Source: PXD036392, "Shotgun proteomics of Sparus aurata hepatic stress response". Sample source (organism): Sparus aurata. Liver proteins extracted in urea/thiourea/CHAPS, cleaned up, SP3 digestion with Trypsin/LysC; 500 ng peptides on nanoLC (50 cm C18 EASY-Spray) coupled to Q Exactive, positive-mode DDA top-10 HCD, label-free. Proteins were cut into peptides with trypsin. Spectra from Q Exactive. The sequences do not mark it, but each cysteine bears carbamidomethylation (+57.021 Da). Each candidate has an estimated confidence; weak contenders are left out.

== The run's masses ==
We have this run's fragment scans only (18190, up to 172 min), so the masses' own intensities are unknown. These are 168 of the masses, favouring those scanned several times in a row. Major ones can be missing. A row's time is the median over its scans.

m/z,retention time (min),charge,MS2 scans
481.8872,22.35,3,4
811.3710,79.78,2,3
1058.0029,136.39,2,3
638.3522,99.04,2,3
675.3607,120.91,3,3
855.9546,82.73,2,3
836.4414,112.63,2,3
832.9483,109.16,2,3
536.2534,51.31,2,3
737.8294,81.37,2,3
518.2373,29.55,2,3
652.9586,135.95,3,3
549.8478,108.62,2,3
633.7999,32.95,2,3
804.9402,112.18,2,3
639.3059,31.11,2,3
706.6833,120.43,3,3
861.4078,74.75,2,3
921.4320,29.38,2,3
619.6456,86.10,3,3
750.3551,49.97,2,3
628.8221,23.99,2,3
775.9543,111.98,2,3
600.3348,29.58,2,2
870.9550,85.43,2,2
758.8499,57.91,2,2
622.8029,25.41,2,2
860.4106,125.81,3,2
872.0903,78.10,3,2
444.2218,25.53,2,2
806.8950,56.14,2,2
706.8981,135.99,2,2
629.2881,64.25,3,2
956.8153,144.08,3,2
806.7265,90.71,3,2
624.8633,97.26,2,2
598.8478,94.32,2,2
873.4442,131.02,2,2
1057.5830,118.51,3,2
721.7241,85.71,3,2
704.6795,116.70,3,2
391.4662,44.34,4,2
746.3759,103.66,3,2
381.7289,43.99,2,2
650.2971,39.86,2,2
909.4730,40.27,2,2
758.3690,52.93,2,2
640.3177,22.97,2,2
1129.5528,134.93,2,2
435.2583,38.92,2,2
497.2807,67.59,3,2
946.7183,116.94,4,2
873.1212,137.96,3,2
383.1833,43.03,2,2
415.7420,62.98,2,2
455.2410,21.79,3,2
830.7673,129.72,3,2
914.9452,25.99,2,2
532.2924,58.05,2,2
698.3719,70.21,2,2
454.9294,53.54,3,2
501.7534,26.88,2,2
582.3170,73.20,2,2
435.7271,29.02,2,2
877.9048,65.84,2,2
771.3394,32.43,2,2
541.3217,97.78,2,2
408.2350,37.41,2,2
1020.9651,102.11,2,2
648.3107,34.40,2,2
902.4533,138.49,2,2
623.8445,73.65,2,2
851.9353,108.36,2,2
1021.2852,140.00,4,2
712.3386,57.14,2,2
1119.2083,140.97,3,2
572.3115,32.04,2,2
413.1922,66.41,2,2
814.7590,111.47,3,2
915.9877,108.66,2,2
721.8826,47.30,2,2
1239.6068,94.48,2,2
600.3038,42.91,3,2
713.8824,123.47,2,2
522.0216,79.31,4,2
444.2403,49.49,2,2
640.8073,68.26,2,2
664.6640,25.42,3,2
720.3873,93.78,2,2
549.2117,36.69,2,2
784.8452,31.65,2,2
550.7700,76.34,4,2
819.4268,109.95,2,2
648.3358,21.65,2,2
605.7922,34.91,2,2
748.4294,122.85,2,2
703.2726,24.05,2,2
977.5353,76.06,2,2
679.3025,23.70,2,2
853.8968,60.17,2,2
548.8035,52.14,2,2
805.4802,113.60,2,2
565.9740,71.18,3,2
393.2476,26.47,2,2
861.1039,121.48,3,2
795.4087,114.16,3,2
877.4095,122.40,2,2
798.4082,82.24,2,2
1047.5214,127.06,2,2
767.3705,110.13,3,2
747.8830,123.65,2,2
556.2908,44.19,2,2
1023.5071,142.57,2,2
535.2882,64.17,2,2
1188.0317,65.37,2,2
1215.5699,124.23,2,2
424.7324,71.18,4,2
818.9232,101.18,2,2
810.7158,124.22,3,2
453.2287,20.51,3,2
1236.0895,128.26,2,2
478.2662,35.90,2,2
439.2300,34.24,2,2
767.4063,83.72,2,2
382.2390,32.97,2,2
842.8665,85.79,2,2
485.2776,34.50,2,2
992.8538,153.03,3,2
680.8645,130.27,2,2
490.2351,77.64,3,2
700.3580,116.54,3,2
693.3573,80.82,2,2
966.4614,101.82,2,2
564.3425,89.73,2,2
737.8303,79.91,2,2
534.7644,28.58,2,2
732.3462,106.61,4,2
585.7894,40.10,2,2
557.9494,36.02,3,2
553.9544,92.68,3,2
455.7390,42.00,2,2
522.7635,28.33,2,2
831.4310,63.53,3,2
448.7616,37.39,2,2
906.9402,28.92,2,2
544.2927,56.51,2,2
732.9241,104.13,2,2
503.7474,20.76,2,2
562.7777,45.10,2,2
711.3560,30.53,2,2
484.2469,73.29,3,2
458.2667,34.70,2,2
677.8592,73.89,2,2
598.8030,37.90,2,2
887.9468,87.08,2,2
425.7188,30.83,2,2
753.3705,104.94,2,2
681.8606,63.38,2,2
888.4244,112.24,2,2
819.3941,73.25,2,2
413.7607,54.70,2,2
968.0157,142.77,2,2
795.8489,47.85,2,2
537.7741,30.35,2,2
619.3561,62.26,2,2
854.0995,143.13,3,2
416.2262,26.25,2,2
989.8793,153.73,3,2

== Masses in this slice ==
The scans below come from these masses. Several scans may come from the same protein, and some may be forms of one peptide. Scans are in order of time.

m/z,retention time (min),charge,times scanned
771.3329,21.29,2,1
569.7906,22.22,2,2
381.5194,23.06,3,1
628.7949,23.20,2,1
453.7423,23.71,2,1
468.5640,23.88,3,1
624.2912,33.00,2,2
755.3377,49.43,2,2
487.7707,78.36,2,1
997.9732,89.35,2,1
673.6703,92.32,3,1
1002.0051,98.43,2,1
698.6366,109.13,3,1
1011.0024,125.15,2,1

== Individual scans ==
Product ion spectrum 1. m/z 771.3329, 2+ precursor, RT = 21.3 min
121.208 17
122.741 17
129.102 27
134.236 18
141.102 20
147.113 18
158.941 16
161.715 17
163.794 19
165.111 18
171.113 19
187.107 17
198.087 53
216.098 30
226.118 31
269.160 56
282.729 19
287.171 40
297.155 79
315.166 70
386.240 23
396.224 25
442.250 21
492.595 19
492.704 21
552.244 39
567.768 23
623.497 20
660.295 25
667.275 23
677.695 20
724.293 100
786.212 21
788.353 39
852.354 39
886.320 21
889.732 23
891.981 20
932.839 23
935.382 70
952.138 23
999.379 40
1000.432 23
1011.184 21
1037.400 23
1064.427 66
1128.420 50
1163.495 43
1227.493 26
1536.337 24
Assignment: AGSVVEM(+15.99)QGDEM(+15.99)TR
Probability correct: 0.99
Protein: Isocitrate dehydrogenase [NADP] (IDH1, A0A671YFF8)
Annotated peaks: y4 552.244 | y5 667.275 | y6 724.293 | y7 852.354 | y8 999.379 | y9 1128.420 | y10 1227.493 | b3 216.098 | b4 315.166 | y6-CH4SO 660.295 | y7-CH4SO 788.353 | y8-CH4SO 935.382 | y9-CH4SO 1064.427 | y10-CH4SO 1163.495 | b3-H2O 198.087 | b4-H2O 297.155 | b5-H2O 396.224 | a4 287.171

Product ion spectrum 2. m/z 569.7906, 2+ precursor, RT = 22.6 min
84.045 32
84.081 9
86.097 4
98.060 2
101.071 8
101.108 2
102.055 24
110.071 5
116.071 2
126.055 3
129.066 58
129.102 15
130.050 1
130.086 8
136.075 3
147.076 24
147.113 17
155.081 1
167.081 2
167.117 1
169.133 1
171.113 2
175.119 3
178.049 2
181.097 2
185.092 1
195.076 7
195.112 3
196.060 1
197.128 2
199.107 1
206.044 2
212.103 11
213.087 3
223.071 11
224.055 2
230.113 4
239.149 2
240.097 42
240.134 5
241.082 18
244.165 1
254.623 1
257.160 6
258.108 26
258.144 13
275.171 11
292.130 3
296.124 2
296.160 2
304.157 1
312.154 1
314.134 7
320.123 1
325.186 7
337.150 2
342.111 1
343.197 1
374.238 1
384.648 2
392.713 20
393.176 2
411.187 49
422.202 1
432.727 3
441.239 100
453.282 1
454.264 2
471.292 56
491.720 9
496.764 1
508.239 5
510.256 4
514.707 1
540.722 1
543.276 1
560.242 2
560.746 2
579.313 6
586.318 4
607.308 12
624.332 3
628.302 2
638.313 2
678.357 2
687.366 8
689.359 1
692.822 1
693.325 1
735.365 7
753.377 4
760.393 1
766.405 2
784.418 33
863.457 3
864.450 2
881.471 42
Assignment: EQPPTDPVQK
Probability correct: 0.99
Protein: Glyoxalase domain-containing protein 4 (GLOD4, A0A671TI13)
Annotated peaks: y1 147.113 | y2 275.171 | y3 374.238 | y4 471.292 | y5 586.318 | y6 687.366 | y7 784.418 | y7²⁺ 392.713 | y8 881.471 | y8²⁺ 441.239 | b2 258.108 | y1-H2O 129.102 | y1-NH3 130.086 | y2-H2O 257.160 | y2-NH3 258.144 | y4-H2O 453.282 | y4-NH3 454.264 | y7-H2O 766.405 | y8-H2O 863.457 | y8-NH3 864.450 | y8-NH3²⁺ 432.727 | b2-H2O 240.097 | b2-NH3 241.082 | b3-H2O 337.150 | a1 102.055 | a2 230.113 | int(PP-CO) 167.117 | int(PV-CO) 169.133 | int(PT-CO) 171.113 | int(PT-H2O) 181.097 | int(DP-CO) 185.092 | int(PP) 195.112 | int(PV) 197.128 | int(PT) 199.107 | int(DP) 213.087 | int(PTD-H2O) 296.124 | int(PPT) 296.160 | int(DPV) 312.154 | int(PTD) 314.134 | int(PVQ) 325.186 | int(PPTD) 411.187 | int(PPTDP) 508.239 | int(PTDPV) 510.256 | int(PPTDPV) 607.308 | int(PTDPVQ) 638.313 | imm(E-H2O) 84.045 | imm(K-NH3) 84.081 | imm(Q) 101.071 | imm(K) 101.108

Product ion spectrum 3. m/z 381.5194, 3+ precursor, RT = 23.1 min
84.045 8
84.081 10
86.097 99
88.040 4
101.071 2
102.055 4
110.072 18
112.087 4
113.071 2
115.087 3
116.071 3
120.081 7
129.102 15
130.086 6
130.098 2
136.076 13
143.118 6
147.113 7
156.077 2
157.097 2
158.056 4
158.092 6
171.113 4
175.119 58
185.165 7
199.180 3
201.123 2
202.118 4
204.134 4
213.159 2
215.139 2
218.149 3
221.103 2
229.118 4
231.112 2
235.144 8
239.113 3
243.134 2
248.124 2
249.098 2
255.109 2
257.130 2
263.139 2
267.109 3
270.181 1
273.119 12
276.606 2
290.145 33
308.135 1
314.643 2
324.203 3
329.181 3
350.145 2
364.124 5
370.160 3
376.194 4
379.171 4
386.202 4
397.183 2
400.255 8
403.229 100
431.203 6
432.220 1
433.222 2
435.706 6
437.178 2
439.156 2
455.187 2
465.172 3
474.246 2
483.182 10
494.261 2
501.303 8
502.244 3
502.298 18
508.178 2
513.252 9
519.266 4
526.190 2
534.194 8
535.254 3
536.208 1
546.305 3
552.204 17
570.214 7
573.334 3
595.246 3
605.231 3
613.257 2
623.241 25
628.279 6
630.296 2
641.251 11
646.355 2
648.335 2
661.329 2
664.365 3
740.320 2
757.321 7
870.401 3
Assignment: DEHTSAVLDR
Probability correct: 0.99
Protein: Hemopexin (hpxa, A0A671W147)
Annotated peaks: y1 175.119 | y2 290.145 | y3 403.229 | y3²⁺ 202.118 | y4 502.298 | y5 573.334 | b4 483.182 | b5 570.214 | b6 641.251 | b7 740.320 | y1-NH3 158.092 | y2-NH3 273.119 | y3-NH3 386.202 | b3-H2O 364.124 | b4-H2O 465.172 | b5-H2O 552.204 | b5-H2O²⁺ 276.606 | b6-H2O 623.241 | a1 88.040 | a4 455.187 | a6 613.257 | int(AV-CO) 143.118 | int(AV) 171.113 | int(VL-CO) 185.165 | int(LD-CO) 201.123 | int(VL) 213.159 | int(HT-H2O) 221.103 | int(LD) 229.118 | int(HT) 239.113 | int(EH-H2O) 249.098 | int(EH) 267.109 | int(HTSA) 397.183 | imm(E-H2O) 84.045 | imm(L/I) 86.097 | imm(E) 102.055 | imm(H) 110.072 | imm(R-NH3) 112.087

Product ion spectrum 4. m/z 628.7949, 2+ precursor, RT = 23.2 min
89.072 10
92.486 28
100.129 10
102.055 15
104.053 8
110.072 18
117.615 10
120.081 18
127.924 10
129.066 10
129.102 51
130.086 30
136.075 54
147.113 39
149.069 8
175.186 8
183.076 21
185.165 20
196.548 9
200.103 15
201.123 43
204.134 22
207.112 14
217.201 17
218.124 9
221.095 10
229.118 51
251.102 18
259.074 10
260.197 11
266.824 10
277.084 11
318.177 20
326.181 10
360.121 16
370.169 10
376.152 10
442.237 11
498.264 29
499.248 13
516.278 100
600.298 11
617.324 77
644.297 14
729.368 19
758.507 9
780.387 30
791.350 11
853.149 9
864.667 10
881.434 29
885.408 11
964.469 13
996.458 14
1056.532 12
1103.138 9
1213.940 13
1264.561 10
Assignment: VEM(+15.99)TYTPTNGK
Probability correct: 0.99
Protein: Isocitrate dehydrogenase [NADP] (IDH1, A0A671YFF8)
Annotated peaks: y1 147.113 | y2 204.134 | y3 318.177 | y5 516.278 | y6 617.324 | y7 780.387 | y8 881.434 | b2 229.118 | b3 376.152 | y1-H2O 129.102 | y1-NH3 130.086 | y5-H2O 498.264 | y5-NH3 499.248 | y6-NH3 600.298 | y9-CH4SO 964.469 | a2 201.123 | int(EM(+15.99)-H2O) 259.074 | int(EM(+15.99)) 277.084 | int(PTNG) 370.169 | imm(E) 102.055 | imm(M) 104.053 | imm(Y) 136.075

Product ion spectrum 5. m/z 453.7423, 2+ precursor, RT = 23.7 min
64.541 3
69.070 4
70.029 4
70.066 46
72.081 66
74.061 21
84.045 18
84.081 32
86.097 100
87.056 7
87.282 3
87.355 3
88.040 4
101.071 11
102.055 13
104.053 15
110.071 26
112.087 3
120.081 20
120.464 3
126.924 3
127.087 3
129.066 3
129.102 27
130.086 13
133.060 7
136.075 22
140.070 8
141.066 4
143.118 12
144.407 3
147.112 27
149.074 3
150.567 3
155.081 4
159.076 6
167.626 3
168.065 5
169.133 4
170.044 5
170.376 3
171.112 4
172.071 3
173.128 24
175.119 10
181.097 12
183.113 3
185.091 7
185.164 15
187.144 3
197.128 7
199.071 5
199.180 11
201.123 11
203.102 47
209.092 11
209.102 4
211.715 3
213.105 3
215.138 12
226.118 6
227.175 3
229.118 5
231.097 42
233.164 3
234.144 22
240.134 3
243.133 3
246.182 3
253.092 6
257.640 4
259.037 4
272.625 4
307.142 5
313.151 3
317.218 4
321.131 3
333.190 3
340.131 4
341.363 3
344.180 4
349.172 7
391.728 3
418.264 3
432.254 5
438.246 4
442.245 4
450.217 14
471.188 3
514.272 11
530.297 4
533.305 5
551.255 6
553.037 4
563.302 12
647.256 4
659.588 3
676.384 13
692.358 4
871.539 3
Assignment: TEIITDSK
Probability correct: 0.99
Protein: Tyrosine 3-monooxygenase/tryptophan 5-monooxygenase activation protein, beta polypeptide like (LOC115567184, A0A671V5M6)
Annotated peaks: y1 147.112 | y2 234.144 | y3 349.172 | y4 450.217 | y5 563.302 | y6 676.384 | b2 231.097 | b3 344.180 | y1-H2O 129.102 | y1-NH3 130.086 | a1 74.061 | a2 203.102 | imm(E-H2O) 84.045 | imm(K-NH3) 84.081 | imm(L/I) 86.097 | imm(D) 88.040 | imm(E) 102.055

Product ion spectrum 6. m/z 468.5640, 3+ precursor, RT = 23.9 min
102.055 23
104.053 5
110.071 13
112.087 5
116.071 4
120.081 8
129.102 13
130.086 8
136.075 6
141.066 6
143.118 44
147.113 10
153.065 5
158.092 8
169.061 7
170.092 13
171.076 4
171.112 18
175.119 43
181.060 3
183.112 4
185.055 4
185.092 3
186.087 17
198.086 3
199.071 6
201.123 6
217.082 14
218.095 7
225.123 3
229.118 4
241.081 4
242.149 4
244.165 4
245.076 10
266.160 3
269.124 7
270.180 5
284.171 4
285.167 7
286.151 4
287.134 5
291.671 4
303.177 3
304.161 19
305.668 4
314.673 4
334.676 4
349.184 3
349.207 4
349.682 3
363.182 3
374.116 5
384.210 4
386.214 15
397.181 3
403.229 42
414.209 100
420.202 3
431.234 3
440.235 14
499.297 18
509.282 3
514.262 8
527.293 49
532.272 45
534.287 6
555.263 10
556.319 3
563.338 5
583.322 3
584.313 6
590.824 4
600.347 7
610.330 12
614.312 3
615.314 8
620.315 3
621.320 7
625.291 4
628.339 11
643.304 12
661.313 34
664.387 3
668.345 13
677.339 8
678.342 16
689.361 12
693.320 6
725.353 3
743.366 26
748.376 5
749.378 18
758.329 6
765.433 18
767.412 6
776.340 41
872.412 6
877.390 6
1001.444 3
Assignment: RAGELTDEEVER
Probability correct: 0.99
Protein: Small ribosomal subunit protein uS13 (RPS18, A0A671TID1)
Annotated peaks: y1 175.119 | y2 304.161 | y3 403.229 | y4 532.272 | y5 661.313 | y6 776.340 | y7 877.390 | b3 285.167 | b4 414.209 | b5 527.293 | b6 628.339 | b6²⁺ 314.673 | b7 743.366 | b8 872.412 | b9 1001.444 | y1-NH3 158.092 | y2-H2O 286.151 | y2-NH3 287.134 | y4-H2O 514.262 | y5-H2O 643.304 | y6-H2O 758.329 | b4-NH3 397.181 | b5-H2O 509.282 | b6-H2O 610.330 | b6-H2O²⁺ 305.668 | b7-H2O 725.353 | b7-H2O²⁺ 363.182 | a4 386.214 | a5 499.297 | a6 600.347 | int(TD-H2O) 199.071 | int(EV-CO) 201.123 | int(TD) 217.082 | int(EV) 229.118 | int(DE) 245.076 | int(DEE) 374.116 | imm(E) 102.055 | imm(R-NH3) 112.087

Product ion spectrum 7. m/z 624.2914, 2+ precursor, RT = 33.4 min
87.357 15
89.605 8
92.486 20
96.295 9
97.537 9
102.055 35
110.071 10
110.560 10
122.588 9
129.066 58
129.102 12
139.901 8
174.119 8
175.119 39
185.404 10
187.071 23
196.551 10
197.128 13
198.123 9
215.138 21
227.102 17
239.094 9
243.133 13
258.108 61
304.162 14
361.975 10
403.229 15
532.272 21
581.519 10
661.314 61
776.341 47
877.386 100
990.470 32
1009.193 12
Compared with scan 6, this peptide measures about 156.10 Da lighter. Recurring here: that scan's y1, y2, y3, y4, y5, y6 and y7. Moved by the same mass: scan 6's b3 to 129.066 (b2 here), b4 to 258.108 (b3 here).
Assignment: AGELTDEEVER
Probability correct: 0.99
Protein: Small ribosomal subunit protein uS13 (RPS18, A0A671TID1)
Annotated peaks: y1 175.119 | y2 304.162 | y3 403.229 | y4 532.272 | y5 661.314 | y6 776.341 | y7 877.386 | y8 990.470 | b2 129.066 | b3 258.108 | int(GE) 187.071 | int(LT-H2O) 197.128 | int(LT) 215.138 | int(EL) 243.133 | imm(E) 102.055

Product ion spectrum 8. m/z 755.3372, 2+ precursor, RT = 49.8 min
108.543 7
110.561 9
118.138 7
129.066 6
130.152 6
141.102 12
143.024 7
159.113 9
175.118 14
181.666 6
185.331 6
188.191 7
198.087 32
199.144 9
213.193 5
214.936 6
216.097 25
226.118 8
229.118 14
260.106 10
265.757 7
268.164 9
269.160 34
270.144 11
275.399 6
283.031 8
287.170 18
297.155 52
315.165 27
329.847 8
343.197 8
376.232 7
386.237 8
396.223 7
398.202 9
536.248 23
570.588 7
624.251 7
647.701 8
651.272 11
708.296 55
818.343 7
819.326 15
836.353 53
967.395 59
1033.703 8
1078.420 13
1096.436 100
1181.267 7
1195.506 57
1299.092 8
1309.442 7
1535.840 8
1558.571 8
Against scan 1, this peptide measures about 31.99 Da lighter. Recurring here: scan 1's b3 and b4. Moved by the same mass: that scan's y8 to 967.395, y9 to 1096.436, y10 to 1195.506.
Assignment: AGSVVEMQGDEMTR
Probability correct: 0.99
Protein: Isocitrate dehydrogenase [NADP] (IDH1, A0A671YFF8)
Annotated peaks: y1 175.118 | y4 536.248 | y5 651.272 | y6 708.296 | y7 836.353 | y8 967.395 | y9 1096.436 | y10 1195.506 | b2 129.066 | b3 216.097 | b4 315.165 | y7-H2O 818.343 | y7-NH3 819.326 | y9-H2O 1078.420 | b3-H2O 198.087 | b4-H2O 297.155 | b5-H2O 396.223 | a4 287.170 | int(VV) 199.144 | int(VE) 229.118 | int(MQ) 260.106 | int(GSVV) 343.197

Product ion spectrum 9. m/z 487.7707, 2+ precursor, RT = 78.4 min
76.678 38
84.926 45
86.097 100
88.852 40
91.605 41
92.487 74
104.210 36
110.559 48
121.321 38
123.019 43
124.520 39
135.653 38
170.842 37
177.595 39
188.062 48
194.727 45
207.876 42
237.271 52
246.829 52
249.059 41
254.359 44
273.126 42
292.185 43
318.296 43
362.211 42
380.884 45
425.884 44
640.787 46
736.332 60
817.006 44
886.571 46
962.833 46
Assignment: RVVEEMVL
Probability correct: 0.60
Protein: Aminopeptidase O (putative) (AOPEP, A0A671TJ89), if the peptide is right
Annotated peaks: y3 362.211 | imm(L/I) 86.097

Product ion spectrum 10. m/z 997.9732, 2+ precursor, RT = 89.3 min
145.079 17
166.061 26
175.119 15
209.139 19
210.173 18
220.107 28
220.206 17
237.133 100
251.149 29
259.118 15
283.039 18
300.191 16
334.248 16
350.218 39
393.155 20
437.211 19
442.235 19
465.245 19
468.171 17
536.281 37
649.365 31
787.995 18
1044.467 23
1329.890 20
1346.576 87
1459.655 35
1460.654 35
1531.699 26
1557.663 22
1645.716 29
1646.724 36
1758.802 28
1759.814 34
Assignment: VHLDAITSDNAGNMYAFR
Probability correct: 0.90
Protein: Hemopexin (hpxa, A0A671W147)
Annotated peaks: y1 175.119 | y12 1346.576 | y13 1459.655 | y15 1645.716 | y16 1758.802 | b2 237.133 | b3 350.218 | b4 465.245 | b5 536.281 | b6 649.365 | a2 209.139 | int(HL) 251.149 | int(HLDA) 437.211 | y13 isotope 1460.654 | y15 isotope 1646.724 | y16 isotope 1759.814

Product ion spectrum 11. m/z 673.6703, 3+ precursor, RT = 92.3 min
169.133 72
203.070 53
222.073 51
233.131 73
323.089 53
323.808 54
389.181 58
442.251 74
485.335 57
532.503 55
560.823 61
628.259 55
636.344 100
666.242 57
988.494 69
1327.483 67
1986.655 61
Assignment: M(+15.99)LQVSDDLLSQHYGQLR
Probability correct: 0.60
Protein: Nucleoside diphosphate kinase (NME4, A0A671W9T0), if the peptide is right
Annotated peaks: y5 636.344 | y8 988.494 | b3 389.181 | a2 233.131

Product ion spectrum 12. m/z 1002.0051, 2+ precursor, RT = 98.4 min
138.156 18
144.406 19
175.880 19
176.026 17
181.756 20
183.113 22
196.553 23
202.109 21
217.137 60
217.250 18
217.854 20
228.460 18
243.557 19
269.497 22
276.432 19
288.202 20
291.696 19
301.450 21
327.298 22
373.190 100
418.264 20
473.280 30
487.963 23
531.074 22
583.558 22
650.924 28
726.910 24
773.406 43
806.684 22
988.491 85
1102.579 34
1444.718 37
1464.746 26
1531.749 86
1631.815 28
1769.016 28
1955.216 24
Assignment: MLQVSDDLLSQHYGQLR
Probability correct: 0.90
Protein: Nucleoside diphosphate kinase (NME4, A0A671W9T0)
Annotated peaks: y2 288.202 | y4 473.280 | y6 773.406 | y8 988.491 | y12 1444.718 | y13 1531.749 | b3 373.190 | a2 217.137

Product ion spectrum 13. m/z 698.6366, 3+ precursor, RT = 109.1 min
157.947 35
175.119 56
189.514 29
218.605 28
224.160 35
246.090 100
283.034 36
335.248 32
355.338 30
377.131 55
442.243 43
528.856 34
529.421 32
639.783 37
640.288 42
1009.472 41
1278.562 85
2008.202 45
Assignment: MNMVQPDPGDWNSYFHR
Probability correct: 0.90
Protein: Sulfotransferase (LOC115584909, A0A671VKQ3)
Annotated peaks: y1 175.119 | y10 1278.562 | y10²⁺ 639.783 | b2 246.090 | b3 377.131 | y10²⁺ isotope 640.288

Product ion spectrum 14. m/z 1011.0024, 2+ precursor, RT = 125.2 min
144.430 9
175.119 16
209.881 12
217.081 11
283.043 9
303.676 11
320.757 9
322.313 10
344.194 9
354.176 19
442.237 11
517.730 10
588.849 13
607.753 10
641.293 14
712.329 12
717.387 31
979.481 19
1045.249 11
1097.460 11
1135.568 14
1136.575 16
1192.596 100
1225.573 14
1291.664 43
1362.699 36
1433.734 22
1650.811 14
Assignment: GTGGVDTAAVGGVFDISNLDR
Probability correct: 0.90
Protein: Creatine kinase U-type, mitochondrial (CKMT1A, A0A671XXI4)
Annotated peaks: y1 175.119 | y6 717.387 | y8 979.481 | y10 1135.568 | y11 1192.596 | y12 1291.664 | y13 1362.699 | y14 1433.734 | b5-H2O 354.176 | b8-H2O 641.293 | b9-H2O 712.329 | int(DT) 217.081 | y10 isotope 1136.575

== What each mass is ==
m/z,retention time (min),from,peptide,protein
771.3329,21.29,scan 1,AGSVVEM(+15.99)QGDEM(+15.99)TR,IDH1
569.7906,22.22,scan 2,EQPPTDPVQK,GLOD4
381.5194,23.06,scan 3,DEHTSAVLDR,hpxa
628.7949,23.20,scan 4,VEM(+15.99)TYTPTNGK,IDH1
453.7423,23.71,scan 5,TEIITDSK,"Tyrosine 3-monooxygenase/tryptophan 5-monooxygenase activation protein, beta polypeptide like (A0A671V5M6)"
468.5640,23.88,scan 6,RAGELTDEEVER,RPS18
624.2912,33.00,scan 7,AGELTDEEVER,RPS18
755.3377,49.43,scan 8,AGSVVEMQGDEMTR,IDH1
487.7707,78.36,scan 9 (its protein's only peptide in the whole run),RVVEEMVL (uncertain),"AOPEP, if the peptide is right (rests on one peptide)"
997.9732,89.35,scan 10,VHLDAITSDNAGNMYAFR,hpxa
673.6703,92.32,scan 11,M(+15.99)LQVSDDLLSQHYGQLR (uncertain),"NME4, if the peptide is right"
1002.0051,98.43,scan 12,MLQVSDDLLSQHYGQLR,NME4
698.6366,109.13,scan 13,MNMVQPDPGDWNSYFHR,Sulfotransferase (A0A671VKQ3)
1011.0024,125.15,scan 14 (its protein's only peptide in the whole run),GTGGVDTAAVGGVFDISNLDR,CKMT1A (rests on one peptide)

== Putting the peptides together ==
- Scans 1, 4 and 8: 2 peptides of Isocitrate dehydrogenase [NADP] (IDH1, A0A671YFF8). These scans cover residues 13-26 and 158-168 of its 420 residues.
- Scans 3 and 10: 2 peptides of Hemopexin (hpxa, A0A671W147). These scans cover residues 20-29 and 239-256 of its 425 residues.
- Scans 6 and 7: 2 peptides of Small ribosomal subunit protein uS13 (RPS18, A0A671TID1). These scans cover residues 82-93 of its 179 residues.